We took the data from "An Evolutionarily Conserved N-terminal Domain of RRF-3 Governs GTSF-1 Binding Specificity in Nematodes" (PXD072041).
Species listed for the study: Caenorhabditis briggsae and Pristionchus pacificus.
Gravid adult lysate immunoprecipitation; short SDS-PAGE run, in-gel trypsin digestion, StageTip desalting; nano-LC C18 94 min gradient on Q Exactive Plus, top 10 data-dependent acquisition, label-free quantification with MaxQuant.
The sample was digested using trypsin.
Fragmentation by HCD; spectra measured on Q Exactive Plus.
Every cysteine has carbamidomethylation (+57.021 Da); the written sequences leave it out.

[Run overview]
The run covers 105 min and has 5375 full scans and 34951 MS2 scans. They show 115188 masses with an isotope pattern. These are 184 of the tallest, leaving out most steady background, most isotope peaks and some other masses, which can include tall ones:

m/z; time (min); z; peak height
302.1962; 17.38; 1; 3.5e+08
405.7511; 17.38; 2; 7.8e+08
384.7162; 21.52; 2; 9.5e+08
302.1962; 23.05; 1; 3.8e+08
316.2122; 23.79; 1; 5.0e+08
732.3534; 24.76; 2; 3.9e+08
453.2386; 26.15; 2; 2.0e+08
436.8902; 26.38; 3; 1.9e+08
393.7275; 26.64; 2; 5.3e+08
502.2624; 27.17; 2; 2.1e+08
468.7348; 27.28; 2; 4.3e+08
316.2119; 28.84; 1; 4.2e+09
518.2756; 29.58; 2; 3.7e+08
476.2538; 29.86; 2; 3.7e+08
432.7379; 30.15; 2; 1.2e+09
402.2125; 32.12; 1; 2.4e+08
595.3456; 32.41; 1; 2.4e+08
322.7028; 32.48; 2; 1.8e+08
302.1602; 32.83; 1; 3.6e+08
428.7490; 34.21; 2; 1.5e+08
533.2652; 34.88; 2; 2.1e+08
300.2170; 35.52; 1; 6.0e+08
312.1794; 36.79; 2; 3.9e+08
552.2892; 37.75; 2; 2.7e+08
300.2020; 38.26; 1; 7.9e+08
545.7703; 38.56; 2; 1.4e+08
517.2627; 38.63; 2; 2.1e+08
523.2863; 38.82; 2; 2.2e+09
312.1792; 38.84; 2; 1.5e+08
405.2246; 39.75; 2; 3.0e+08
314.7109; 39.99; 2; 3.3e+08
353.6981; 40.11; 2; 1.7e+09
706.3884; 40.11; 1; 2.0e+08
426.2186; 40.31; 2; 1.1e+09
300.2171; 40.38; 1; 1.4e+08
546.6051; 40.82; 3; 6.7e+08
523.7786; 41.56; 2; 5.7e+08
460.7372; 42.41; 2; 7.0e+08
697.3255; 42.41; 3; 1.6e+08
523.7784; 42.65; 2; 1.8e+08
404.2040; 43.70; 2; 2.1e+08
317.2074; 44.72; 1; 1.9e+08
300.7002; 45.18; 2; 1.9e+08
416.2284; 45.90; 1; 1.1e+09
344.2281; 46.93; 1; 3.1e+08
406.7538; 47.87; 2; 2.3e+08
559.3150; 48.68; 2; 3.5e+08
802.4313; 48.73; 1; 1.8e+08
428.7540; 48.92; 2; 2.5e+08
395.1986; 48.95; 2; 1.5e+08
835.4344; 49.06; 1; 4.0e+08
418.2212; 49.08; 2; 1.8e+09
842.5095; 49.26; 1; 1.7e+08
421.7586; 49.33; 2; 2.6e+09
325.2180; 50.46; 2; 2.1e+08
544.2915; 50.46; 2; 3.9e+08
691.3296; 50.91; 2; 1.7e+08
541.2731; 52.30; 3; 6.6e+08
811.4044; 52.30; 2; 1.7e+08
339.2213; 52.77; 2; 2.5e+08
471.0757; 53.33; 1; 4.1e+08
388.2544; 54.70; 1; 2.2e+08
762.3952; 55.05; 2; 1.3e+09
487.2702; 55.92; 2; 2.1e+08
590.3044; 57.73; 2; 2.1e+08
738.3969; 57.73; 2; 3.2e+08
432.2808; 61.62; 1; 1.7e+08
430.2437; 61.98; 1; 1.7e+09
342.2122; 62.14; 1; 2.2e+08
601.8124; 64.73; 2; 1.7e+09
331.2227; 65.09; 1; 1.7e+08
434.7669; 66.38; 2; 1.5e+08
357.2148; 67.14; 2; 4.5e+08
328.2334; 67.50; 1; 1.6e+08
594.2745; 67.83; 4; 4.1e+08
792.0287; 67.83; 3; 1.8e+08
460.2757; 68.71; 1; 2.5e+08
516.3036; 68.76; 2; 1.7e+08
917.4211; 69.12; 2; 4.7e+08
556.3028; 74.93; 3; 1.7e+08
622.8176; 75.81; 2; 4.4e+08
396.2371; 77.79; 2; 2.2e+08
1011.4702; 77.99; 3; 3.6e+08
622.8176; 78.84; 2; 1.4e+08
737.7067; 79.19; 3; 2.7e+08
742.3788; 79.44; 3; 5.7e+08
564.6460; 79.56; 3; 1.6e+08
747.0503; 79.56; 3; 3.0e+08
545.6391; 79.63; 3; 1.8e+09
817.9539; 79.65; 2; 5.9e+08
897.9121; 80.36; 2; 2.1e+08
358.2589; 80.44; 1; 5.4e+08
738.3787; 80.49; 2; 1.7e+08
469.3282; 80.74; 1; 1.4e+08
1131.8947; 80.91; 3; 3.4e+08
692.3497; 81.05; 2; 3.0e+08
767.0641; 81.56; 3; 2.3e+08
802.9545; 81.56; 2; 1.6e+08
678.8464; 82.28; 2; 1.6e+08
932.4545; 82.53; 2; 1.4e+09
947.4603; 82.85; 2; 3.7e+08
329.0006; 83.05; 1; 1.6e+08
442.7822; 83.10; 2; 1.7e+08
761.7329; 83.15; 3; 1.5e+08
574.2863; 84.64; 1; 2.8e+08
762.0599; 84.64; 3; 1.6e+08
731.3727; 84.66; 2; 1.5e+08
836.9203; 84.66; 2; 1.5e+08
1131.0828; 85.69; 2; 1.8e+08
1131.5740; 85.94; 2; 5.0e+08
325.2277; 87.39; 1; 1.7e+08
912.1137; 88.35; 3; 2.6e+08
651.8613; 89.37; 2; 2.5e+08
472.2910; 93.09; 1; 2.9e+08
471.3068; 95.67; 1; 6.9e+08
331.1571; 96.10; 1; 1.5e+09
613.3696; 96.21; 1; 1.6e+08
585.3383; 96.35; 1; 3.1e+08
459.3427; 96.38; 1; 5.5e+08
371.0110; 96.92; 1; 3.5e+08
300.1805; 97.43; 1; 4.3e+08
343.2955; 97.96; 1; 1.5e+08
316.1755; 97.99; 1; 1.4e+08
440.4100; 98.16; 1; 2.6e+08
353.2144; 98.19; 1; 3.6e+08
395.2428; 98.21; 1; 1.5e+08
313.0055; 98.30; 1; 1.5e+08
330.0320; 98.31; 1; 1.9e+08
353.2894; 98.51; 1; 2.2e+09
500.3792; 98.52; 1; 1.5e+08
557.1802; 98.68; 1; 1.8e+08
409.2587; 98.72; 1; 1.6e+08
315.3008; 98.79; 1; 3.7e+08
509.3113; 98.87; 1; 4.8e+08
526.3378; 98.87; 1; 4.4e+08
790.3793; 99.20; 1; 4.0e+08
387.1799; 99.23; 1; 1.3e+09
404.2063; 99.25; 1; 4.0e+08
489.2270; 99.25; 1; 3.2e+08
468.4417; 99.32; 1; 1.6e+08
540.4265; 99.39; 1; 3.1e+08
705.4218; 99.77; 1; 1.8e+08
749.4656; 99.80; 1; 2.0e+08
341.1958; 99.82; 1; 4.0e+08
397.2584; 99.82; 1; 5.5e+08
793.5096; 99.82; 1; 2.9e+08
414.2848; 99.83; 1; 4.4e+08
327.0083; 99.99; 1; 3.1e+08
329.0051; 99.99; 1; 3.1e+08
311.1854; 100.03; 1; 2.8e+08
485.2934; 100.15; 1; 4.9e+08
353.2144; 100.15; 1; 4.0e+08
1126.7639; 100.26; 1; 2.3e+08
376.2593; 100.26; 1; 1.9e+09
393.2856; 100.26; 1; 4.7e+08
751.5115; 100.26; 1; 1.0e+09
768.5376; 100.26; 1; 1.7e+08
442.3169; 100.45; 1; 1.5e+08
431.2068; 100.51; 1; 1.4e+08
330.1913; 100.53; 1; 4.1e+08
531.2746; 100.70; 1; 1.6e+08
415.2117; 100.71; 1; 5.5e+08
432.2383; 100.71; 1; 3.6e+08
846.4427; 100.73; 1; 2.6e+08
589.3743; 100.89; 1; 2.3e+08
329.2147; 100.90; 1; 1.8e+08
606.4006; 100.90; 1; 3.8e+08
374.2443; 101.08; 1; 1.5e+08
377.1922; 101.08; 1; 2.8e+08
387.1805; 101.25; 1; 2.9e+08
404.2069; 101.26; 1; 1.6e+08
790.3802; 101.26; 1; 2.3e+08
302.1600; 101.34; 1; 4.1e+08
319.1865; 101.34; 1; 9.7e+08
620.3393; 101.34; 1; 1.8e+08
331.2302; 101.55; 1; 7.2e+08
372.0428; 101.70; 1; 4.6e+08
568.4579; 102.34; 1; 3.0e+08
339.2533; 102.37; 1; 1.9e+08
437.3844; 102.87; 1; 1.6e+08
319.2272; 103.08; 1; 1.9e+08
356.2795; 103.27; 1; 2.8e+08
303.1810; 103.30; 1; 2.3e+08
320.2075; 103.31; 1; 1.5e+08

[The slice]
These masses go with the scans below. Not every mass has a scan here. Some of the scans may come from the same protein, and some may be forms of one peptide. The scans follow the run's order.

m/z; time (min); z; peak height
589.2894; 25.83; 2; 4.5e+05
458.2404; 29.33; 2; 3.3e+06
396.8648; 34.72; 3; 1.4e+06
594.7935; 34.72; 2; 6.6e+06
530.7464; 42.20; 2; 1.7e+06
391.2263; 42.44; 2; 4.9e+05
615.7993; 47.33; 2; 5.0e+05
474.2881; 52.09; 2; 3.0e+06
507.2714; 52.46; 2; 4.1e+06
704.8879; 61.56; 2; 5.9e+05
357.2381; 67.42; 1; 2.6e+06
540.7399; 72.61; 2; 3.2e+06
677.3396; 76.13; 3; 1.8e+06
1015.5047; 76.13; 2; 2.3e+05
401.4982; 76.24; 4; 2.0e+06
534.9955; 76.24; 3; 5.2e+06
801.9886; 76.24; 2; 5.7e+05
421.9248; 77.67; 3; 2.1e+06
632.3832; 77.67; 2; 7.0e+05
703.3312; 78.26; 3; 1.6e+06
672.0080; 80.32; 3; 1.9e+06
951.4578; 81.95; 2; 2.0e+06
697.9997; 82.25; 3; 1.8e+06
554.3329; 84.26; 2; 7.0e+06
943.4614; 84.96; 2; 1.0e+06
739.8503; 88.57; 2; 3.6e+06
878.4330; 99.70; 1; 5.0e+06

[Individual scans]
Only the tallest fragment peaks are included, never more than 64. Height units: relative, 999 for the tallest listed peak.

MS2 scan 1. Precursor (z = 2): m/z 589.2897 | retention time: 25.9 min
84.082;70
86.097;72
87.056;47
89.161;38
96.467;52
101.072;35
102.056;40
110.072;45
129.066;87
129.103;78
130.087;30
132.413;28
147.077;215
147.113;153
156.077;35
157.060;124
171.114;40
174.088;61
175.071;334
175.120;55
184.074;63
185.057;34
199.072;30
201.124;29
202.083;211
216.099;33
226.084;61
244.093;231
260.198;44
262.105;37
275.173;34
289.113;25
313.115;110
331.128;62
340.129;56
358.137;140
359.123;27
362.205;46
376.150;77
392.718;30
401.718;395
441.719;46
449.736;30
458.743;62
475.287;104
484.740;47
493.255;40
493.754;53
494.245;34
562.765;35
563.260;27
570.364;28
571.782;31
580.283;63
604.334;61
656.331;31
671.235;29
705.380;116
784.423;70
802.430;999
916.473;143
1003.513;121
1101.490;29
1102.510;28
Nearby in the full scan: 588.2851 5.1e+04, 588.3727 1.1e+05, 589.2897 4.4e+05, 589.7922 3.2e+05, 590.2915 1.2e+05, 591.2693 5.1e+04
Candidate peptides:
* SSSNPTENTLK	99%
Protein: Fatty-acid and retinol-binding protein 1 (WBGene00116583, A0A2A6CNH3, Pristionchus pacificus)
Matched peaks:
147.113,y(1)
260.198,y(2)
475.287,y(4)
604.334,y(5)
705.380,y(6)
802.430,y(7)
401.718,y(7)++
916.473,y(8)
458.743,y(8)++
1003.513,y(9)
175.071,b(2)
262.105,b(3)
376.150,b(4)
129.103,y(1)-H2O
130.087,y(1)-NH3
784.423,y(7)-H2O
392.718,y(7)-H2O++
449.736,y(8)-H2O++
493.255,y(9)-H2O++
157.060,b(2)-H2O
244.093,b(3)-H2O
358.137,b(4)-H2O
359.123,b(4)-NH3
147.077,a(2)
580.283,precursor-H2O++
174.088,internal SN-CO
184.074,internal SN-H2O
202.083,internal SN
216.099,internal NT
289.113,internal SSN
656.331,internal PTENTL
84.082,immonium K-NH3
86.097,immonium L/I
87.056,immonium N
102.056,immonium E

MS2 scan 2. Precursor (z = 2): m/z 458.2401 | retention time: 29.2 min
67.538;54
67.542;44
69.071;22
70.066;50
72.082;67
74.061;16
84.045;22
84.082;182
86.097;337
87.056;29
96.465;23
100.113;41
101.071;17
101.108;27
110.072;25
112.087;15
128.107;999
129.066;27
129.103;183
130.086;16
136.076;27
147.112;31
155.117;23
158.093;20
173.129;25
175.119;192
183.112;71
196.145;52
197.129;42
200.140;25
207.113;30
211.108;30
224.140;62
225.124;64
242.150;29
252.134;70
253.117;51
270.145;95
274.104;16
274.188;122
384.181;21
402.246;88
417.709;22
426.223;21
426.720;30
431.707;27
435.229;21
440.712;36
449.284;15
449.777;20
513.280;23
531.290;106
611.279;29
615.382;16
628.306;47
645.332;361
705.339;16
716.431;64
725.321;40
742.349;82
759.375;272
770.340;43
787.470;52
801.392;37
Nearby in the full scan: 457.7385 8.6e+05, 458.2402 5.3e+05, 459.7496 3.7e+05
Candidate peptides:
* RNNEQVR	95%
Protein: ATP-dependent RNA helicase (WBGene00116750, A0A2A6BHK7, Pristionchus pacificus)
Matched peaks:
175.119,y(1)
274.188,y(2)
402.246,y(3)
531.290,y(4)
645.332,y(5)
759.375,y(6)
158.093,y(1)-NH3
513.280,y(4)-H2O
628.306,y(5)-NH3
742.349,y(6)-NH3
72.082,immonium V
84.045,immonium E-H2O
87.056,immonium N
101.071,immonium Q
112.087,immonium R-NH3

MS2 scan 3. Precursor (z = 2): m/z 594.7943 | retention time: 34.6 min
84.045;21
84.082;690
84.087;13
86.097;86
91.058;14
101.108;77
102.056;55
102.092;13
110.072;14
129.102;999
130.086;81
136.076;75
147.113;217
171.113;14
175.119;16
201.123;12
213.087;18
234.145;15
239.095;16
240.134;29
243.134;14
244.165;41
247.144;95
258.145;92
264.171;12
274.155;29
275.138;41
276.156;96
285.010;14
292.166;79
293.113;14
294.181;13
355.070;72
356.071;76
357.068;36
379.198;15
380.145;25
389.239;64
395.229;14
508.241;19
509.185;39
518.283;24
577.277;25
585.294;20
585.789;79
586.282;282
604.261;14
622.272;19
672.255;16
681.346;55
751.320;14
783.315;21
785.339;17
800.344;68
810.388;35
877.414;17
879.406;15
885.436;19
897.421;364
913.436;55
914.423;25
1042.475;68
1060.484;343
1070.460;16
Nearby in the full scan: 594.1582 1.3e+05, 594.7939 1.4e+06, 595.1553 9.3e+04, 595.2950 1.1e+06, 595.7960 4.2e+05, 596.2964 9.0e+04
Candidate peptides:
* KYSEYEIEK	99%
Protein: Glutamate dehydrogenase (WBGene00304687, A0A8R1V652, Pristionchus pacificus)
Matched peaks:
147.113,y(1)
276.156,y(2)
389.239,y(3)
518.283,y(4)
681.346,y(5)
810.388,y(6)
897.421,y(7)
1060.484,y(8)
292.166,b(2)
379.198,b(3)
508.241,b(4)
800.344,b(6)
913.436,b(7)
1042.475,b(8)
129.102,y(1)-H2O
130.086,y(1)-NH3
258.145,y(2)-H2O
879.406,y(7)-H2O
274.155,b(2)-H2O
275.138,b(2)-NH3
783.315,b(6)-NH3
101.108,a(1)
264.171,a(2)
885.436,a(7)
585.789,precursor-H2O++
586.282,precursor-NH3++
243.134,internal EI
293.113,internal EY
380.145,internal YSE
509.185,internal SEYE
84.045,immonium E-H2O
84.082,immonium K-NH3
86.097,immonium L/I
102.056,immonium E
136.076,immonium Y

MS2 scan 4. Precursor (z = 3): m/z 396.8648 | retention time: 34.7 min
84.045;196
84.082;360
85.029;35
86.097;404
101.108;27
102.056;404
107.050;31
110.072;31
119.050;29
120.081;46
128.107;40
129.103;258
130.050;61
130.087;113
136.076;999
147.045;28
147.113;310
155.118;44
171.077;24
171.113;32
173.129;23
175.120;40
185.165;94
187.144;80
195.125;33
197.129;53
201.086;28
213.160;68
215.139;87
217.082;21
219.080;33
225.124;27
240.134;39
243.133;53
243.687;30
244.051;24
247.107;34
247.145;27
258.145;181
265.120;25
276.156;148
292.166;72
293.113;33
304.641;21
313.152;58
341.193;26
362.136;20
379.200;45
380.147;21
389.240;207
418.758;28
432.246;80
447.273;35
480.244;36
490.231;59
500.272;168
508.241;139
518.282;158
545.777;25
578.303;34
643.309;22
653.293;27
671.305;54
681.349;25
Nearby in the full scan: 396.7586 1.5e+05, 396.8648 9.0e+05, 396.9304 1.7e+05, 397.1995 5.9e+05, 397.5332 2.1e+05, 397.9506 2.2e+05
Same neutral mass as scan 3, at another charge and at about the same time. The peaks in common include that scan's b(2), b(3), b(4), y(1), y(2), y(3), y(4) and y(5).
Candidate peptides:
* KYSEYEIEK	99%
Protein: Glutamate dehydrogenase (WBGene00304687, A0A8R1V652, Pristionchus pacificus)
Matched peaks:
147.113,y(1)
276.156,y(2)
389.240,y(3)
195.125,y(3)++
518.282,y(4)
681.349,y(5)
292.166,b(2)
379.200,b(3)
508.241,b(4)
671.305,b(5)
129.103,y(1)-H2O
130.087,y(1)-NH3
258.145,y(2)-H2O
500.272,y(4)-H2O
490.231,b(4)-H2O
653.293,b(5)-H2O
101.108,a(1)
480.244,a(4)
643.309,a(5)
215.139,internal EI-CO
217.082,internal SE
225.124,internal EI-H2O
243.133,internal EI
265.120,internal EY-CO
293.113,internal EY
362.136,internal YSE-H2O
380.147,internal YSE
84.045,immonium E-H2O
84.082,immonium K-NH3
86.097,immonium L/I
102.056,immonium E
136.076,immonium Y

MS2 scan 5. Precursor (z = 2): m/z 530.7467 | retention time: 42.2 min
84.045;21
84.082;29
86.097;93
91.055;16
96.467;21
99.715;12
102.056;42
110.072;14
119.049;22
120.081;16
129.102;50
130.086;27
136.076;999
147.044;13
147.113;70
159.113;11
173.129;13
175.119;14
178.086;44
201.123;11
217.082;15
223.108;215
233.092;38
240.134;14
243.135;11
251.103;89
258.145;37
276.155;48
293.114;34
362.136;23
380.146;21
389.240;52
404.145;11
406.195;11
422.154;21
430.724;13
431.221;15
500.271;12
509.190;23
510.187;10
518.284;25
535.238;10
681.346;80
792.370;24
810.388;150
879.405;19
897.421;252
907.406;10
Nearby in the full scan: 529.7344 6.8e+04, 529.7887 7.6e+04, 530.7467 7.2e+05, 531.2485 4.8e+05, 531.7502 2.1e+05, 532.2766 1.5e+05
Compared with scan 4, the neutral mass is about 128.09 Da lighter. The peaks in common include scan 4's y(1), y(2), y(3), y(4) and y(5). Shifted by that mass: that scan's b(3) to 251.103 (b(2) here), b(4) to 380.146 (b(3) here).
Candidate peptides:
* YSEYEIEK	99%
Protein: Glutamate dehydrogenase (WBGene00304687, A0A8R1V652, Pristionchus pacificus)
Matched peaks:
147.113,y(1)
276.155,y(2)
389.240,y(3)
518.284,y(4)
681.346,y(5)
810.388,y(6)
897.421,y(7)
251.103,b(2)
380.146,b(3)
129.102,y(1)-H2O
130.086,y(1)-NH3
258.145,y(2)-H2O
500.271,y(4)-H2O
879.405,y(7)-H2O
233.092,b(2)-H2O
362.136,b(3)-H2O
223.108,a(2)
217.082,internal SE
243.135,internal EI
293.114,internal EY
404.145,internal EYE-H2O
406.195,internal YEI
422.154,internal EYE
509.190,internal SEYE
535.238,internal EYEI
84.045,immonium E-H2O
84.082,immonium K-NH3
86.097,immonium L/I
102.056,immonium E
136.076,immonium Y

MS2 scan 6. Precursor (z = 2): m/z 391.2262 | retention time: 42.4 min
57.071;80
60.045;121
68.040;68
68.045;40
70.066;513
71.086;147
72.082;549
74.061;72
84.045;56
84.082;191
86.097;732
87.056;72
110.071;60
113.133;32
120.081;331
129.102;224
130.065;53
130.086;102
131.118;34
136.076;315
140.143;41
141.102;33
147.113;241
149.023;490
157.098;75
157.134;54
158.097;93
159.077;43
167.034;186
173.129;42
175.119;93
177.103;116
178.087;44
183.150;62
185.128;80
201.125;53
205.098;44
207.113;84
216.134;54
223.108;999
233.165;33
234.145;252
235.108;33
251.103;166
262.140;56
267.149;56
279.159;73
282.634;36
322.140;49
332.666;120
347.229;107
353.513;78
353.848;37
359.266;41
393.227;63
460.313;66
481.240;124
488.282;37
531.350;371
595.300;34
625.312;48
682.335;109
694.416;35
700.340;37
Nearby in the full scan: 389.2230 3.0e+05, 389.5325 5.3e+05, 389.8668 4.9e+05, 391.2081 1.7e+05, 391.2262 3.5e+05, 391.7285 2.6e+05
Candidate peptides:
* SYAIISK	99%
Protein: Fatty-acid and retinol-binding protein 1 (WBGene00116583, A0A2A6CNH3, Pristionchus pacificus)
Matched peaks:
147.113,y(1)
234.145,y(2)
347.229,y(3)
460.313,y(4)
531.350,y(5)
694.416,y(6)
251.103,b(2)
322.140,b(3)
129.102,y(1)-H2O
130.086,y(1)-NH3
216.134,y(2)-H2O
60.045,a(1)
223.108,a(2)
157.134,internal AI-CO
173.129,internal IS-CO
185.128,internal AI
201.125,internal IS
207.113,internal YA-CO
235.108,internal YA
84.082,immonium K-NH3
86.097,immonium L/I
136.076,immonium Y

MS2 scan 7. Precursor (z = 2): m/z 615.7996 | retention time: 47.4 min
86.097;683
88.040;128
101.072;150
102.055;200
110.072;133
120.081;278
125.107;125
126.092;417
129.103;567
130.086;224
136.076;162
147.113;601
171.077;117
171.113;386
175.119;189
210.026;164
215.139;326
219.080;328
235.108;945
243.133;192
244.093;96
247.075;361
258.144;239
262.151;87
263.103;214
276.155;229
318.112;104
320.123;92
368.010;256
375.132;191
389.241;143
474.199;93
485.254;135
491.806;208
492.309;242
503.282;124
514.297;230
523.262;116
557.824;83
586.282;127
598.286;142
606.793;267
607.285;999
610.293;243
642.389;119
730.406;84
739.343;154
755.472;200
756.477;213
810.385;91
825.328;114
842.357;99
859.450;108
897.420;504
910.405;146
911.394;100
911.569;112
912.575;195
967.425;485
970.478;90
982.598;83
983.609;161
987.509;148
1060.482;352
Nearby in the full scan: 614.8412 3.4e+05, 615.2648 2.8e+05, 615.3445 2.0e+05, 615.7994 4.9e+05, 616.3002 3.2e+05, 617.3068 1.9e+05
Against scan 3, the neutral mass is about 42.01 Da heavier. Shared peaks include that scan's y(1), y(2), y(3), y(6), y(7) and y(8). Moved by the same mass: scan 3's b(6) to 842.357.
Candidate peptides:
* (ac)-KYSEYEIEK	90%
Protein: Glutamate dehydrogenase (WBGene00304687, A0A8R1V652, Pristionchus pacificus)
Matched peaks:
147.113,y(1)
276.155,y(2)
389.241,y(3)
810.385,y(6)
897.420,y(7)
1060.482,y(8)
171.113,b(1)
842.357,b(6)
129.103,y(1)-H2O
130.086,y(1)-NH3
258.144,y(2)-H2O
825.328,b(6)-NH3
606.793,precursor-H2O++
607.285,precursor-NH3++
86.097,immonium L/I
102.055,immonium E
136.076,immonium Y

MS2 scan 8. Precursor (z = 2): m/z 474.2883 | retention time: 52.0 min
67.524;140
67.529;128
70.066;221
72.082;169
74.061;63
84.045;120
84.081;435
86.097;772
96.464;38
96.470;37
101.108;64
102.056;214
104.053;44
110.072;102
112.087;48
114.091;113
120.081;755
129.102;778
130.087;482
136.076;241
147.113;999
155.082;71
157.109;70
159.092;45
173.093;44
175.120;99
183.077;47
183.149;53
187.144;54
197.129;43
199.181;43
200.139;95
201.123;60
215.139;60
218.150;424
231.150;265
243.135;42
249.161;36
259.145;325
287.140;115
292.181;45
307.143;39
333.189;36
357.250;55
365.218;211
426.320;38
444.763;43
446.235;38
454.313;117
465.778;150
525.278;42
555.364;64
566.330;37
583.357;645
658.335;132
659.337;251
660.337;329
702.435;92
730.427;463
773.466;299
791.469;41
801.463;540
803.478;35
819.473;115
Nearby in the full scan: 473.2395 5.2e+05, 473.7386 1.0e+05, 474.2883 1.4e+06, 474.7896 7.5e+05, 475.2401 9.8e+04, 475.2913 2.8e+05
Candidate peptides:
* RIAIEFAK	98%
Protein: Glutamate dehydrogenase (WBGene00304687, A0A8R1V652, Pristionchus pacificus)
Matched peaks:
147.113,y(1)
218.150,y(2)
365.218,y(3)
791.469,y(7)
454.313,b(4)
583.357,b(5)
292.181,b(5)++
730.427,b(6)
801.463,b(7)
129.102,y(1)-H2O
130.087,y(1)-NH3
200.139,y(2)-H2O
201.123,y(2)-NH3
566.330,b(5)-NH3
426.320,a(4)
555.364,a(5)
702.435,a(6)
773.466,a(7)
465.778,precursor-NH3++
215.139,internal IE-CO
243.135,internal IE
84.045,immonium E-H2O
84.081,immonium K-NH3
86.097,immonium L/I
101.108,immonium K
102.056,immonium E
112.087,immonium R-NH3
120.081,immonium F

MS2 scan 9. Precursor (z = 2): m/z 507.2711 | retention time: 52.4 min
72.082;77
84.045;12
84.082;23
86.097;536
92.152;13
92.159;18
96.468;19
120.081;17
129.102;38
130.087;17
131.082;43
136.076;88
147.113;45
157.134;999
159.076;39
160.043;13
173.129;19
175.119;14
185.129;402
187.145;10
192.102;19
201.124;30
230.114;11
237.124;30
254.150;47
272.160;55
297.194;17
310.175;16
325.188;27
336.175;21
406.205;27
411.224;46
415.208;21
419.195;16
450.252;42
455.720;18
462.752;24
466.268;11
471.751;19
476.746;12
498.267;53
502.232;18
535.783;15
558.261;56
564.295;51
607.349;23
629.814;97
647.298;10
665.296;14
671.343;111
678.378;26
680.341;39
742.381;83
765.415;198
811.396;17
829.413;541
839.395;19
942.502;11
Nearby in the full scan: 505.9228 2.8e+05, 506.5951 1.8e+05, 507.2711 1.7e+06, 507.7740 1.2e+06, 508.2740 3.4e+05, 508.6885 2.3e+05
Candidate peptides:
* ALSALM(ox)TYK	99%
Protein: Glutamate dehydrogenase (WBGene00304687, A0A8R1V652, Pristionchus pacificus)
Matched peaks:
147.113,y(1)
310.175,y(2)
411.224,y(3)
558.261,y(4)
671.343,y(5)
336.175,y(5)++
742.381,y(6)
829.413,y(7)
415.208,y(7)++
942.502,y(8)
471.751,y(8)++
185.129,b(2)
272.160,b(3)
129.102,y(1)-H2O
130.087,y(1)-NH3
607.349,y(5)-CH4SO
678.378,y(6)-CH4SO
765.415,y(7)-CH4SO
811.396,y(7)-H2O
406.205,y(7)-H2O++
462.752,y(8)-H2O++
254.150,b(3)-H2O
325.188,b(4)-H2O
157.134,a(2)
498.267,precursor-H2O++
131.082,internal SA-CO
159.076,internal SA
173.129,internal LS-CO
201.124,internal LS
419.195,internal SALM(ox)
84.082,immonium K-NH3
86.097,immonium L/I
136.076,immonium Y

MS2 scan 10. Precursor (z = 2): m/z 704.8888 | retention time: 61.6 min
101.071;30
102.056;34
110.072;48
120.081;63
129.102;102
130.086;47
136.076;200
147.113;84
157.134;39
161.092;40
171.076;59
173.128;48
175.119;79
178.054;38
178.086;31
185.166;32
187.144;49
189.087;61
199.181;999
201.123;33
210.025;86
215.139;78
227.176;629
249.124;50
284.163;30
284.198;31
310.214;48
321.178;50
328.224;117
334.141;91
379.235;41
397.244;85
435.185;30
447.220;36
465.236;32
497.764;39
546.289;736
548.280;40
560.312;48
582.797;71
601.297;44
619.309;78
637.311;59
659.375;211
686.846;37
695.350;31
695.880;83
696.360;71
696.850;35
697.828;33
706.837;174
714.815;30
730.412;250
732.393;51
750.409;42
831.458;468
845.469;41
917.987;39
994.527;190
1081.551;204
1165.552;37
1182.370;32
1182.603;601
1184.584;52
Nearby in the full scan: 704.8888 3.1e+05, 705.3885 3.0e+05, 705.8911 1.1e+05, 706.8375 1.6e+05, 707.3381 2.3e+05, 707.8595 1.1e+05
Candidate peptides:
* LITSYTALPQSSK	75%
* IITSYTALPQSSK	25%
Protein: Fatty-acid and retinol-binding protein 1 (WBGene00116583, A0A2A6CNH3, Pristionchus pacificus)
Matched peaks (first sequence):
147.113,y(1)
321.178,y(3)
546.289,y(5)
659.375,y(6)
730.412,y(7)
831.458,y(8)
994.527,y(9)
497.764,y(9)++
1081.551,y(10)
1182.603,y(11)
227.176,b(2)
328.224,b(3)
750.409,b(7)
129.102,y(1)-H2O
130.086,y(1)-NH3
582.797,y(11)-H2O++
310.214,b(3)-H2O
397.244,b(4)-H2O
560.312,b(5)-H2O
732.393,b(7)-H2O
199.181,a(2)
695.880,precursor-H2O++
161.092,internal TS-CO
171.076,internal TS-H2O
187.144,internal IT-CO
189.087,internal TS
215.139,internal IT
465.236,internal ITSY
101.071,immonium Q
136.076,immonium Y

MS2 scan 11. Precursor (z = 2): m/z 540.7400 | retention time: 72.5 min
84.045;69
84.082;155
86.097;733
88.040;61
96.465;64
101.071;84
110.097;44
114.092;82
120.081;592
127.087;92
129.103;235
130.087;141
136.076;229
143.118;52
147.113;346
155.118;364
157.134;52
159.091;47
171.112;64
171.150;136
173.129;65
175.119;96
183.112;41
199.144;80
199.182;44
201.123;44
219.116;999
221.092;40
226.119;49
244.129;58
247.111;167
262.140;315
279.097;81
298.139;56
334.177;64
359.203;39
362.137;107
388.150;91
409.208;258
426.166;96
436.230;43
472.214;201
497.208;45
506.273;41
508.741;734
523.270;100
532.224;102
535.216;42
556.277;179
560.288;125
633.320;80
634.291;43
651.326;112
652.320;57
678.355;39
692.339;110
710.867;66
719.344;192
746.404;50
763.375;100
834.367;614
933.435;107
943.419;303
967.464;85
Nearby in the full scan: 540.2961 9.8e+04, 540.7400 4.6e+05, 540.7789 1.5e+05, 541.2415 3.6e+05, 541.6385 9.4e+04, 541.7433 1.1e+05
Candidate peptides:
* M(ox)VDYFFDK	99%
Protein: Glutamate dehydrogenase (WBGene00304687, A0A8R1V652, Pristionchus pacificus)
Matched peaks:
147.113,y(1)
262.140,y(2)
409.208,y(3)
556.277,y(4)
719.344,y(5)
834.367,y(6)
933.435,y(7)
247.111,b(2)
362.137,b(3)
129.103,y(1)-H2O
130.087,y(1)-NH3
244.129,y(2)-H2O
183.112,b(2)-CH4SO
298.139,b(3)-CH4SO
219.116,a(2)
508.741,precursor-CH4SO++
532.224,precursor-NH3++
279.097,internal DY
426.166,internal DYF
84.082,immonium K-NH3
88.040,immonium D
120.081,immonium F
136.076,immonium Y

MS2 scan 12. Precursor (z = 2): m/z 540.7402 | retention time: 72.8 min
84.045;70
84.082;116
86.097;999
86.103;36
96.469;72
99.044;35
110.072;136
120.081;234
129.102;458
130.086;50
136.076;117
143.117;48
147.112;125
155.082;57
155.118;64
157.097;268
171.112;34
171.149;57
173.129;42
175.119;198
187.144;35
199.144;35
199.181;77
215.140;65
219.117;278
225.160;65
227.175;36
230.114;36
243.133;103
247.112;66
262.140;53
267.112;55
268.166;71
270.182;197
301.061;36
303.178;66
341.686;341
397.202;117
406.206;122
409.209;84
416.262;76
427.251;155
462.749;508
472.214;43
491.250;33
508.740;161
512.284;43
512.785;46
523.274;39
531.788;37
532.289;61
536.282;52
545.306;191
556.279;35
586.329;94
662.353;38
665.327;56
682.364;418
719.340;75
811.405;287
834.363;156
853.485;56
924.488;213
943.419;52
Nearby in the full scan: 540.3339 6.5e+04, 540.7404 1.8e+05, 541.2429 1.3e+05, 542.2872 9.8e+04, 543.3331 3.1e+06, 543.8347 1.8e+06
The same precursor as scan 11 and at about the same time. The peaks in common include that scan's b(2), y(1), y(2), y(3), y(4), y(5) and y(6).
Candidate peptides:
* M(ox)VDYFFDK	95%
Protein: Glutamate dehydrogenase (WBGene00304687, A0A8R1V652, Pristionchus pacificus)
Matched peaks:
147.112,y(1)
262.140,y(2)
409.209,y(3)
556.279,y(4)
719.340,y(5)
834.363,y(6)
247.112,b(2)
129.102,y(1)-H2O
130.086,y(1)-NH3
219.117,a(2)
508.740,precursor-CH4SO++
84.082,immonium K-NH3
120.081,immonium F
136.076,immonium Y

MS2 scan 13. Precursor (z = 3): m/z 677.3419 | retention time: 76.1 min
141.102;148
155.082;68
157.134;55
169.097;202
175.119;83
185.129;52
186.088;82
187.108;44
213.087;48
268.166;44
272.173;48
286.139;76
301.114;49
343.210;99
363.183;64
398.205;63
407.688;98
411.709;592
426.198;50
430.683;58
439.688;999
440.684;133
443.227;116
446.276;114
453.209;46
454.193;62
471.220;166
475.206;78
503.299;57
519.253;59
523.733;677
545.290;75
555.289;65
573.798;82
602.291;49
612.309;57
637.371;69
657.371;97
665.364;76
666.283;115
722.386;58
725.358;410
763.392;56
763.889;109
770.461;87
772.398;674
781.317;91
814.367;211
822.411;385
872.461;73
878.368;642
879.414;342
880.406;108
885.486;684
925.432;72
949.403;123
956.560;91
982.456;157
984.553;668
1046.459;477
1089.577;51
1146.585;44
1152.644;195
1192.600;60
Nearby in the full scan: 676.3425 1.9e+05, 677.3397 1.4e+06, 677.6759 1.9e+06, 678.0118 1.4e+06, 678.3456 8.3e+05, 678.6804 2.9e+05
Candidate peptides:
* KGFLGPGIDVPAPDM(ox)GTGER	99%
Protein: Glutamate dehydrogenase (WBGene00304687, A0A8R1V652, Pristionchus pacificus)
Matched peaks:
175.119,y(1)
519.253,y(5)
666.283,y(6)
781.317,y(7)
878.368,y(8)
439.688,y(8)++
949.403,y(9)
475.206,y(9)++
1046.459,y(10)
523.733,y(10)++
446.276,b(4)
503.299,b(5)
657.371,b(7)
770.461,b(8)
885.486,b(9)
984.553,b(10)
1152.644,b(12)
602.291,y(6)-CH4SO
814.367,y(8)-CH4SO
407.688,y(8)-CH4SO++
430.683,y(8)-H2O++
982.456,y(10)-CH4SO
169.097,b(2)-NH3
956.560,a(10)
155.082,internal GP
213.087,internal PD
268.166,internal LGP
286.139,internal GID

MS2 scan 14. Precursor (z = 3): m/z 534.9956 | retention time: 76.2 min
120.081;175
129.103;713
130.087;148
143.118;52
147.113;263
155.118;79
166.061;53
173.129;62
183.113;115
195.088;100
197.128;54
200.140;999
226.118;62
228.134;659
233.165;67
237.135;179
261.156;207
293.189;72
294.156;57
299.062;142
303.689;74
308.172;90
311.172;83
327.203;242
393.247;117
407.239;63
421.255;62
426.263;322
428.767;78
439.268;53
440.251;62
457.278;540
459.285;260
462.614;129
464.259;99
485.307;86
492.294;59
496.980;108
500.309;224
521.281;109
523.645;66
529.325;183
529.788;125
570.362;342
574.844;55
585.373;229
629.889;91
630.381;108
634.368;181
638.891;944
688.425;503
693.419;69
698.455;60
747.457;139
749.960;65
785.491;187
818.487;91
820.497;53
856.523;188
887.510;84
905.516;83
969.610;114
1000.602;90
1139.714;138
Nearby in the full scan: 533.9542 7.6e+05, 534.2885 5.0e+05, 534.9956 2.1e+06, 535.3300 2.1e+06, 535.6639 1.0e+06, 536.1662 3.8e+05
Candidate peptides:
* NLVHGILASIKPVNK	99%
Protein: Glutamate dehydrogenase (WBGene00304687, A0A8R1V652, Pristionchus pacificus)
Matched peaks:
147.113,y(1)
261.156,y(2)
457.278,y(4)
585.373,y(5)
293.189,y(5)++
698.455,y(6)
785.491,y(7)
393.247,y(7)++
856.523,y(8)
428.767,y(8)++
969.610,y(9)
485.307,y(9)++
1139.714,y(11)
570.362,y(11)++
638.891,y(12)++
426.263,y(12)+++
688.425,y(13)++
459.285,y(13)+++
496.980,y(14)+++
228.134,b(2)
327.203,b(3)
464.259,b(4)
521.281,b(5)
634.368,b(6)
747.457,b(7)
818.487,b(8)
905.516,b(9)
129.103,y(1)-H2O
130.087,y(1)-NH3
439.268,y(4)-H2O
440.251,y(4)-NH3
629.889,y(12)-H2O++
630.381,y(12)-NH3++
887.510,b(9)-H2O
1000.602,b(10)-H2O
200.140,a(2)
529.325,precursor-NH3+++
195.088,internal HG
197.128,internal PV
237.135,internal VH
294.156,internal VHG
308.172,internal HGI
311.172,internal PVN
407.239,internal LVHG
421.255,internal HGIL

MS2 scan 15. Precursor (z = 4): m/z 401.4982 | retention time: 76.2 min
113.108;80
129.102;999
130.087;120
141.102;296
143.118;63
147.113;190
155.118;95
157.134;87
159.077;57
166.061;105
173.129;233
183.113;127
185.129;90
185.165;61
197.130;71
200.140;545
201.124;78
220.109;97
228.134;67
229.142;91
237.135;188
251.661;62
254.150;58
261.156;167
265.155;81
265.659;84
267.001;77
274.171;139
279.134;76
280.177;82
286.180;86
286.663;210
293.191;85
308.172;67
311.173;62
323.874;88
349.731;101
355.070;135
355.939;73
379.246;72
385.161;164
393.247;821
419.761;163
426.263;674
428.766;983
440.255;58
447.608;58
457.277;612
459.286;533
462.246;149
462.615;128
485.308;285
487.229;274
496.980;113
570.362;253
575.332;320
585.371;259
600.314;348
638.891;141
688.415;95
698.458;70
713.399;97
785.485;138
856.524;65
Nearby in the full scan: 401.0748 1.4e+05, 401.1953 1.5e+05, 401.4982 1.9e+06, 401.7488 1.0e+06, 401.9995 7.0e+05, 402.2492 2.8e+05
Same neutral mass as scan 14, in a different charge state and at about the same time. Recurring here: that scan's y(8), y(8)++, y(9)++, y(11)++, y(12)++, y(12)+++, y(13)+++ and y(14)+++.
Candidate peptides:
* NLVHGILASIKPVNK	99%
Protein: Glutamate dehydrogenase (WBGene00304687, A0A8R1V652, Pristionchus pacificus)
Matched peaks:
147.113,y(1)
261.156,y(2)
457.277,y(4)
229.142,y(4)++
585.371,y(5)
293.191,y(5)++
698.458,y(6)
349.731,y(6)++
785.485,y(7)
393.247,y(7)++
856.524,y(8)
428.766,y(8)++
286.180,y(8)+++
485.308,y(9)++
323.874,y(9)+++
570.362,y(11)++
638.891,y(12)++
426.263,y(12)+++
459.286,y(13)+++
496.980,y(14)+++
228.134,b(2)
129.102,y(1)-H2O
130.087,y(1)-NH3
440.255,y(4)-NH3
419.761,y(8)-H2O++
200.140,a(2)
157.134,internal LA-CO
159.077,internal AS
173.129,internal SI-CO
183.113,internal SI-H2O
185.129,internal LA
197.130,internal PV
201.124,internal SI
237.135,internal VH
308.172,internal HGI
311.173,internal PVN

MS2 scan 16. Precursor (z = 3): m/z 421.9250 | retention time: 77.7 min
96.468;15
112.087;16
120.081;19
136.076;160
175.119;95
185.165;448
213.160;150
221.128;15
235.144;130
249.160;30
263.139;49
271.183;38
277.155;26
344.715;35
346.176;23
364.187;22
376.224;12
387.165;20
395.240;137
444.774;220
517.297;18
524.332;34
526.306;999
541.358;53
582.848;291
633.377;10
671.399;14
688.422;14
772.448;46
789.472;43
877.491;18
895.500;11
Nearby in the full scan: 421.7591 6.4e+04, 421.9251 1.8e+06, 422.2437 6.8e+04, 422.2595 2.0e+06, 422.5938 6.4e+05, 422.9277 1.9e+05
Candidate peptides:
* VLYVTFPIRR	99%
Protein: Glutamate dehydrogenase (WBGene00304687, A0A8R1V652, Pristionchus pacificus)
Matched peaks:
175.119,y(1)
541.358,y(4)
271.183,y(4)++
688.422,y(5)
344.715,y(5)++
789.472,y(6)
395.240,y(6)++
444.774,y(7)++
526.306,y(8)++
582.848,y(9)++
213.160,b(2)
376.224,b(3)
524.332,y(4)-NH3
671.399,y(5)-NH3
772.448,y(6)-NH3
517.297,y(8)-H2O++
185.165,a(2)
235.144,internal YV-CO
249.160,internal LY-CO
263.139,internal YV
277.155,internal LY
346.176,internal TFP
364.187,internal YVT
112.087,immonium R-NH3
120.081,immonium F
136.076,immonium Y

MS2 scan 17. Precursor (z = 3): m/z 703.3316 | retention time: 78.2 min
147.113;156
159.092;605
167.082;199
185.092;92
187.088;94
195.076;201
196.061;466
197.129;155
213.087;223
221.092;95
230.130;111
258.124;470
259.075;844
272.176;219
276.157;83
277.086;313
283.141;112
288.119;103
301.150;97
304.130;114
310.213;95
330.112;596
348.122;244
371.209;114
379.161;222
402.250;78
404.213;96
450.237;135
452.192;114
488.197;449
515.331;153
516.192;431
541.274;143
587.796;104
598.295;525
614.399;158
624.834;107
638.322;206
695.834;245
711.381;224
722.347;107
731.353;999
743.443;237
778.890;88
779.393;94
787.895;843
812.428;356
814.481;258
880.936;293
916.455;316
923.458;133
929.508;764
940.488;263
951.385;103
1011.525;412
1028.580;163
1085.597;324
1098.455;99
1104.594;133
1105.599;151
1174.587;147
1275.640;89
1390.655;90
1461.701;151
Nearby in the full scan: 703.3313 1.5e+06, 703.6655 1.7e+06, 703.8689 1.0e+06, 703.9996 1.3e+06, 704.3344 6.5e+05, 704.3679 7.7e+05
Candidate peptides:
* EM(ox)AWIADTYAQTIGHQEK	99%
Protein: Glutamate dehydrogenase (WBGene00304687, A0A8R1V652, Pristionchus pacificus)
Matched peaks:
147.113,y(1)
276.157,y(2)
404.213,y(3)
541.274,y(4)
598.295,y(5)
711.381,y(6)
812.428,y(7)
940.488,y(8)
1011.525,y(9)
1174.587,y(10)
587.796,y(10)++
1275.640,y(11)
638.322,y(11)++
1390.655,y(12)
695.834,y(12)++
1461.701,y(13)
731.353,y(13)++
787.895,y(14)++
880.936,y(15)++
916.455,y(16)++
277.086,b(2)
348.122,b(3)
923.458,y(8)-NH3
722.347,y(13)-H2O++
778.890,y(14)-H2O++
213.087,b(2)-CH4SO
259.075,b(2)-H2O
330.112,b(3)-H2O
516.192,b(4)-H2O
230.130,internal AW-CO
258.124,internal AW
283.141,internal AQT-H2O
288.119,internal ADT
301.150,internal AQT
371.209,internal AWI
452.192,internal GHQE
159.092,immonium W
779.393,y(14)-H2O++ 13C

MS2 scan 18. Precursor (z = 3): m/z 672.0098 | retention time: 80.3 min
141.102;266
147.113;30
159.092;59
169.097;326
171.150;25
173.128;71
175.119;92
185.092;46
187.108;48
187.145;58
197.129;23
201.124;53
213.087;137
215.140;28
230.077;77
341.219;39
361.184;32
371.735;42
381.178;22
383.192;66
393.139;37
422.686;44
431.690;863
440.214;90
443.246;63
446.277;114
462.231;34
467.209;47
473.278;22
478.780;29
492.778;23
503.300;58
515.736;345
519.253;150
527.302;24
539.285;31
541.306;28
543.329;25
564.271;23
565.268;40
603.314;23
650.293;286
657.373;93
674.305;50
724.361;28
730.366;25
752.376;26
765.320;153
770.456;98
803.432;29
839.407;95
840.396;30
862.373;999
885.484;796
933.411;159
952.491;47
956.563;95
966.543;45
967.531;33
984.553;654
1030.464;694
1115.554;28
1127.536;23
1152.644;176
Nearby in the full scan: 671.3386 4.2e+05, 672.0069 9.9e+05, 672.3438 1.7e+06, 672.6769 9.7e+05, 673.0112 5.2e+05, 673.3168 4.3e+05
Relative to scan 13, the neutral mass is about 16.00 Da lighter. The peaks in common include that scan's b(5), b(7), b(8), b(9), b(10), b(12), y(1) and y(5). Shifted by that mass, divided by the ion's charge: that scan's y(6) to 650.293, y(7) to 765.320, y(8) to 862.373, y(8)++ to 431.690, y(9) to 933.411.
Candidate peptides:
* KGFLGPGIDVPAPDMGTGER	99%
Protein: Glutamate dehydrogenase (WBGene00304687, A0A8R1V652, Pristionchus pacificus)
Matched peaks:
175.119,y(1)
361.184,y(3)
462.231,y(4)
519.253,y(5)
650.293,y(6)
765.320,y(7)
862.373,y(8)
431.690,y(8)++
933.411,y(9)
467.209,y(9)++
1030.464,y(10)
515.736,y(10)++
565.268,y(11)++
446.277,b(4)
503.300,b(5)
657.373,b(7)
770.456,b(8)
885.484,b(9)
443.246,b(9)++
984.553,b(10)
492.778,b(10)++
541.306,b(11)++
1152.644,b(12)
422.686,y(8)-H2O++
169.097,b(2)-NH3
966.543,b(10)-H2O
967.531,b(10)-NH3
956.563,a(10)
185.092,internal PD-CO
197.129,internal VP
213.087,internal PD
381.178,internal PAPD
383.192,internal PGID

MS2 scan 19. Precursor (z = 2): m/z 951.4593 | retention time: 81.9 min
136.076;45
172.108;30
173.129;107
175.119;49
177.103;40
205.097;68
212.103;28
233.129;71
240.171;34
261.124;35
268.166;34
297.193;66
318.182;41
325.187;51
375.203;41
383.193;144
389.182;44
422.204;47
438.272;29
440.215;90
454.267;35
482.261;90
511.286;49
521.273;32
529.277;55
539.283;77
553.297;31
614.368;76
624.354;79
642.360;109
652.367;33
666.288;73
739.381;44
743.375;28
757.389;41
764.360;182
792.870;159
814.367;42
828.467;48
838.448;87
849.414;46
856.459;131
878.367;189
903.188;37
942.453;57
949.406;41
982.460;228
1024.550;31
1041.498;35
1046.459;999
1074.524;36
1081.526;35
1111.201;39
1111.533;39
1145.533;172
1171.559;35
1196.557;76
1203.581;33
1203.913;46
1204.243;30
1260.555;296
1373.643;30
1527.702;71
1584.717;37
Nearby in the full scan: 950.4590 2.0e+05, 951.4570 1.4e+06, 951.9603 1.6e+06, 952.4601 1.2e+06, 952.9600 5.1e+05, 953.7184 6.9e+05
Compared with scan 13, the neutral mass is about 128.10 Da lighter. Shared peaks include scan 13's y(1), y(6), y(8), y(9) and y(10). Shifted by that mass: scan 13's b(4) to 318.182 (b(3) here), b(5) to 375.203 (b(4) here), b(7) to 529.277 (b(6) here), b(8) to 642.360 (b(7) here), b(9) to 757.389 (b(8) here).
Candidate peptides:
* GFLGPGIDVPAPDM(ox)GTGER	99%
Protein: Glutamate dehydrogenase (WBGene00304687, A0A8R1V652, Pristionchus pacificus)
Matched peaks:
175.119,y(1)
666.288,y(6)
878.367,y(8)
949.406,y(9)
1046.459,y(10)
1145.533,y(11)
1260.555,y(12)
1373.643,y(13)
1527.702,y(15)
764.360,y(15)++
792.870,y(16)++
849.414,y(17)++
205.097,b(2)
318.182,b(3)
375.203,b(4)
529.277,b(6)
642.360,b(7)
757.389,b(8)
856.459,b(9)
1024.550,b(11)
814.367,y(8)-CH4SO
982.460,y(10)-CH4SO
1081.526,y(11)-CH4SO
1196.557,y(12)-CH4SO
624.354,b(7)-H2O
739.381,b(8)-H2O
838.448,b(9)-H2O
177.103,a(2)
614.368,a(7)
828.467,a(9)
942.453,precursor-H2O++
212.103,internal GPG
268.166,internal LGP
325.187,internal LGPG
383.193,internal PGID
482.261,internal PGIDV

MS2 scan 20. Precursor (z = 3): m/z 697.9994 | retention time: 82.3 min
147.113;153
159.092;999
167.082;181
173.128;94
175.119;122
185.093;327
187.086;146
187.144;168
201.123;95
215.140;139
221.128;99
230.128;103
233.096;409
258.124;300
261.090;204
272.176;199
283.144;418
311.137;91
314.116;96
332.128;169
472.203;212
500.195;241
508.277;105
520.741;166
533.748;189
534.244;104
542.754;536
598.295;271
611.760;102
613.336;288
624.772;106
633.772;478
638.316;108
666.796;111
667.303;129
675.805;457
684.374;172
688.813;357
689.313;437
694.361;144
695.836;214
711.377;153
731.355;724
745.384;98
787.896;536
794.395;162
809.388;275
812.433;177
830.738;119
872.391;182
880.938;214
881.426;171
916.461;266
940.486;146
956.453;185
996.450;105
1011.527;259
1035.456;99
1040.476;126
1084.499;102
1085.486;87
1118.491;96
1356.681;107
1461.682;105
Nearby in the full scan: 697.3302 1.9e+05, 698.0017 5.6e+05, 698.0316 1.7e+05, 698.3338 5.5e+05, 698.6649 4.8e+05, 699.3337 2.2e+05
Relative to scan 17, the neutral mass is about 16.00 Da lighter. Recurring here: that scan's y(9), y(11)++, y(12)++, y(13), y(13)++, y(14)++, y(15)++ and y(16)++. Shifted by that mass: that scan's b(2) to 261.090, b(3) to 332.128.
Candidate peptides:
* EMAWIADTYAQTIGHQEK	99%
Protein: Glutamate dehydrogenase (WBGene00304687, A0A8R1V652, Pristionchus pacificus)
Matched peaks:
147.113,y(1)
598.295,y(5)
711.377,y(6)
812.433,y(7)
940.486,y(8)
1011.527,y(9)
638.316,y(11)++
695.836,y(12)++
1461.682,y(13)
731.355,y(13)++
787.896,y(14)++
880.938,y(15)++
916.461,y(16)++
261.090,b(2)
332.128,b(3)
694.361,y(6)-NH3
314.116,b(3)-H2O
500.195,b(4)-H2O
233.096,a(2)
187.144,internal TI-CO
215.140,internal TI
230.128,internal AW-CO
258.124,internal AW
159.092,immonium W

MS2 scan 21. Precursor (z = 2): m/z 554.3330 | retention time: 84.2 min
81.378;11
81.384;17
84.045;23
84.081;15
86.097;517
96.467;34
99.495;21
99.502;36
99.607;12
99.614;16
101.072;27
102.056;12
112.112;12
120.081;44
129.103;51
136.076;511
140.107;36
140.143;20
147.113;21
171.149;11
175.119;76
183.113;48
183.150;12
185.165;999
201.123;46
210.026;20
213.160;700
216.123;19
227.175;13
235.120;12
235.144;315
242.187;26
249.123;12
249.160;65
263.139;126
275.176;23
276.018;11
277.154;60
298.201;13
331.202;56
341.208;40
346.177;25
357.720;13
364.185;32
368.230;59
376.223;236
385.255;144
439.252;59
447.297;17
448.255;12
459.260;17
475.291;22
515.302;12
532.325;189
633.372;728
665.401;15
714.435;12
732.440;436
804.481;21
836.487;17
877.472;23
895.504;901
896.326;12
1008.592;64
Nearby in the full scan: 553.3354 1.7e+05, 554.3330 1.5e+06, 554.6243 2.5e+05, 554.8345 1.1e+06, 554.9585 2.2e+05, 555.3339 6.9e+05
Compared with scan 16, this peptide measures about 156.10 Da lighter. Shared peaks include scan 16's b(2), b(3) and y(1). Moved by the same mass, divided by the ion's charge: that scan's y(4) to 385.255 (y(3) here), y(5) to 532.325 (y(4) here), y(6) to 633.372 (y(5) here), y(8)++ to 448.255 (y(7)++ here).
Candidate peptides:
* VLYVTFPIR	99%
Protein: Glutamate dehydrogenase (WBGene00304687, A0A8R1V652, Pristionchus pacificus)
Matched peaks:
175.119,y(1)
385.255,y(3)
532.325,y(4)
633.372,y(5)
732.440,y(6)
895.504,y(7)
448.255,y(7)++
1008.592,y(8)
213.160,b(2)
376.223,b(3)
475.291,b(4)
368.230,y(3)-NH3
515.302,y(4)-NH3
714.435,y(6)-H2O
357.720,y(6)-H2O++
439.252,y(7)-H2O++
185.165,a(2)
447.297,a(4)
183.113,internal VT-H2O
201.123,internal VT
235.144,internal YV-CO
249.123,internal TF
249.160,internal LY-CO
263.139,internal YV
277.154,internal LY
346.177,internal TFP
364.185,internal YVT
459.260,internal TFPI
86.097,immonium L/I
120.081,immonium F
136.076,immonium Y

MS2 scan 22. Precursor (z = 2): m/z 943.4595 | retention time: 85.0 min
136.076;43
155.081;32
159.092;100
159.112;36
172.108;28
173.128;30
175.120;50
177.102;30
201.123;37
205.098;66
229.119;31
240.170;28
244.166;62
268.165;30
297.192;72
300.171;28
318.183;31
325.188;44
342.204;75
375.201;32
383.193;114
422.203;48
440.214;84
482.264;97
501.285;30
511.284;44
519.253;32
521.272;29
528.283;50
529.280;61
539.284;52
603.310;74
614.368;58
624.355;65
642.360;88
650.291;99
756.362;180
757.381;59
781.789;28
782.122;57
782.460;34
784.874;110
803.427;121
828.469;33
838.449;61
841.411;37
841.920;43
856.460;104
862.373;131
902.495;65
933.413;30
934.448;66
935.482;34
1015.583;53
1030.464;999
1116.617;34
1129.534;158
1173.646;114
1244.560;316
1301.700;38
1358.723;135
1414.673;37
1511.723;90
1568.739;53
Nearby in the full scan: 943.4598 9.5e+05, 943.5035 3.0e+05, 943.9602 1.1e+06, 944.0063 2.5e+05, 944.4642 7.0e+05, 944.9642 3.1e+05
Compared with scan 19, the neutral mass is about 16.00 Da lighter. The peaks in common include that scan's b(2), b(3), b(4), b(6), b(7), b(8), b(9) and y(1). Moved by the same mass: scan 19's y(6) to 650.291, y(8) to 862.373, y(9) to 933.413, y(10) to 1030.464, y(11) to 1129.534.
Candidate peptides:
* GFLGPGIDVPAPDMGTGER	99%
Protein: Glutamate dehydrogenase (WBGene00304687, A0A8R1V652, Pristionchus pacificus)
Matched peaks:
175.120,y(1)
519.253,y(5)
650.291,y(6)
862.373,y(8)
933.413,y(9)
1030.464,y(10)
1129.534,y(11)
1244.560,y(12)
1414.673,y(14)
1511.723,y(15)
756.362,y(15)++
1568.739,y(16)
784.874,y(16)++
841.411,y(17)++
205.098,b(2)
318.183,b(3)
375.201,b(4)
529.280,b(6)
642.360,b(7)
757.381,b(8)
856.460,b(9)
300.171,b(3)-H2O
624.355,b(7)-H2O
838.449,b(9)-H2O
177.102,a(2)
501.285,a(6)
614.368,a(7)
934.448,precursor-H2O++
155.081,internal GP
201.123,internal ID-CO
229.119,internal ID
268.165,internal LGP
325.188,internal LGPG
383.193,internal PGID
482.264,internal PGIDV
841.920,y(17)++ 13C

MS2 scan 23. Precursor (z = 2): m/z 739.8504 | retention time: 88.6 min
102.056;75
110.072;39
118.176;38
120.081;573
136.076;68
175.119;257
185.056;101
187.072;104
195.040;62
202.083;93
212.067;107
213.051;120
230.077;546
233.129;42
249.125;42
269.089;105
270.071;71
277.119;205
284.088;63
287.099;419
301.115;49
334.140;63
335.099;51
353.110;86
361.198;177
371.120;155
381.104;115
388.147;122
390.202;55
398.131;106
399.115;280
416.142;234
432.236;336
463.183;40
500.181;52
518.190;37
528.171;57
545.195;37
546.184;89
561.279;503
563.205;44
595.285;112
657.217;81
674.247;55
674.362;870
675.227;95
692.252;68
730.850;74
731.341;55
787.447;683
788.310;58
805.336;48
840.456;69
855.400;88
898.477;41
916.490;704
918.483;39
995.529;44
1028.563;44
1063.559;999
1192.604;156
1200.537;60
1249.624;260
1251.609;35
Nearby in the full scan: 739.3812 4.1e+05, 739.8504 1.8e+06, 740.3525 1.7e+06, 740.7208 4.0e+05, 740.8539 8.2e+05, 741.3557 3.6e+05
Candidate peptides:
* DNGEFEIIEAWR	99%
Protein: Glutamate dehydrogenase (WBGene00304687, A0A8R1V652, Pristionchus pacificus)
Matched peaks:
175.119,y(1)
361.198,y(2)
432.236,y(3)
561.279,y(4)
674.362,y(5)
787.447,y(6)
916.490,y(7)
1063.559,y(8)
1192.604,y(9)
1249.624,y(10)
230.077,b(2)
287.099,b(3)
416.142,b(4)
563.205,b(5)
692.252,b(6)
805.336,b(7)
898.477,y(7)-H2O
212.067,b(2)-H2O
213.051,b(2)-NH3
269.089,b(3)-H2O
270.071,b(3)-NH3
398.131,b(4)-H2O
399.115,b(4)-NH3
545.195,b(5)-H2O
546.184,b(5)-NH3
674.247,b(6)-H2O
675.227,b(6)-NH3
788.310,b(7)-NH3
202.083,a(2)
388.147,a(4)
730.850,precursor-H2O++
731.341,precursor-NH3++
187.072,internal GE
249.125,internal EF-CO
277.119,internal EF
301.115,internal NGE
334.140,internal GEF
390.202,internal FEI
463.183,internal GEFE
102.056,immonium E
120.081,immonium F

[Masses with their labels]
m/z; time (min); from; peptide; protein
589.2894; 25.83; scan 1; SSSNPTENTLK; Fatty-acid and retinol-binding protein 1 (A0A2A6CNH3)
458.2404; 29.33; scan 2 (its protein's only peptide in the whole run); RNNEQVR; ATP-dependent RNA helicase (A0A2A6BHK7) (rests on one peptide)
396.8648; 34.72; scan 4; KYSEYEIEK; Glutamate dehydrogenase (A0A8R1V652)
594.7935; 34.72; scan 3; KYSEYEIEK; Glutamate dehydrogenase (A0A8R1V652)
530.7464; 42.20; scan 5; YSEYEIEK; Glutamate dehydrogenase (A0A8R1V652)
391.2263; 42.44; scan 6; SYAIISK; Fatty-acid and retinol-binding protein 1 (A0A2A6CNH3)
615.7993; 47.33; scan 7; (ac)-KYSEYEIEK; Glutamate dehydrogenase (A0A8R1V652)
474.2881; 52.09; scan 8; RIAIEFAK; Glutamate dehydrogenase (A0A8R1V652)
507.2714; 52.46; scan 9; ALSALM(ox)TYK; Glutamate dehydrogenase (A0A8R1V652)
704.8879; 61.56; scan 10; LITSYTALPQSSK (I or L uncertain); Fatty-acid and retinol-binding protein 1 (A0A2A6CNH3)
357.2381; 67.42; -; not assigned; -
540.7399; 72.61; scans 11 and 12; M(ox)VDYFFDK; Glutamate dehydrogenase (A0A8R1V652)
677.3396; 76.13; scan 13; KGFLGPGIDVPAPDM(ox)GTGER; Glutamate dehydrogenase (A0A8R1V652)
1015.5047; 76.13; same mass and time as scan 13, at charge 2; KGFLGPGIDVPAPDM(ox)GTGER; Glutamate dehydrogenase (A0A8R1V652)
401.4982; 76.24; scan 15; NLVHGILASIKPVNK; Glutamate dehydrogenase (A0A8R1V652)
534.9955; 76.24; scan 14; NLVHGILASIKPVNK; Glutamate dehydrogenase (A0A8R1V652)
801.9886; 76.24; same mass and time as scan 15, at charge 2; NLVHGILASIKPVNK; Glutamate dehydrogenase (A0A8R1V652)
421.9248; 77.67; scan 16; VLYVTFPIRR; Glutamate dehydrogenase (A0A8R1V652)
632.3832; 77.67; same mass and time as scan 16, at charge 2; VLYVTFPIRR; Glutamate dehydrogenase (A0A8R1V652)
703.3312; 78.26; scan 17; EM(ox)AWIADTYAQTIGHQEK; Glutamate dehydrogenase (A0A8R1V652)
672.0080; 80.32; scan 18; KGFLGPGIDVPAPDMGTGER; Glutamate dehydrogenase (A0A8R1V652)
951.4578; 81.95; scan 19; GFLGPGIDVPAPDM(ox)GTGER; Glutamate dehydrogenase (A0A8R1V652)
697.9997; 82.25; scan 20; EMAWIADTYAQTIGHQEK; Glutamate dehydrogenase (A0A8R1V652)
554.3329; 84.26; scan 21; VLYVTFPIR; Glutamate dehydrogenase (A0A8R1V652)
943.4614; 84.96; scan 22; GFLGPGIDVPAPDMGTGER; Glutamate dehydrogenase (A0A8R1V652)
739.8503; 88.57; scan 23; DNGEFEIIEAWR; Glutamate dehydrogenase (A0A8R1V652)
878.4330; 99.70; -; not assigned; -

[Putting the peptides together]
- Scans 1, 6 and 10: 3 peptides of Fatty-acid and retinol-binding protein 1 (WBGene00116583, A0A2A6CNH3, Pristionchus pacificus). These scans cover residues 116-122, 130-140 and 320-332 of its 825 residues.
- Scans 3, 4, 5, 7, 8, 9, 11, 12, 13, 14, 15, 16, 17, 18, 19, 20, 21, 22 and 23: 12 peptides of Glutamate dehydrogenase (WBGene00304687, A0A8R1V652, Pristionchus pacificus). These scans cover residues 49-56, 81-117, 144-152, 173-181 and 185-230 of its 539 residues.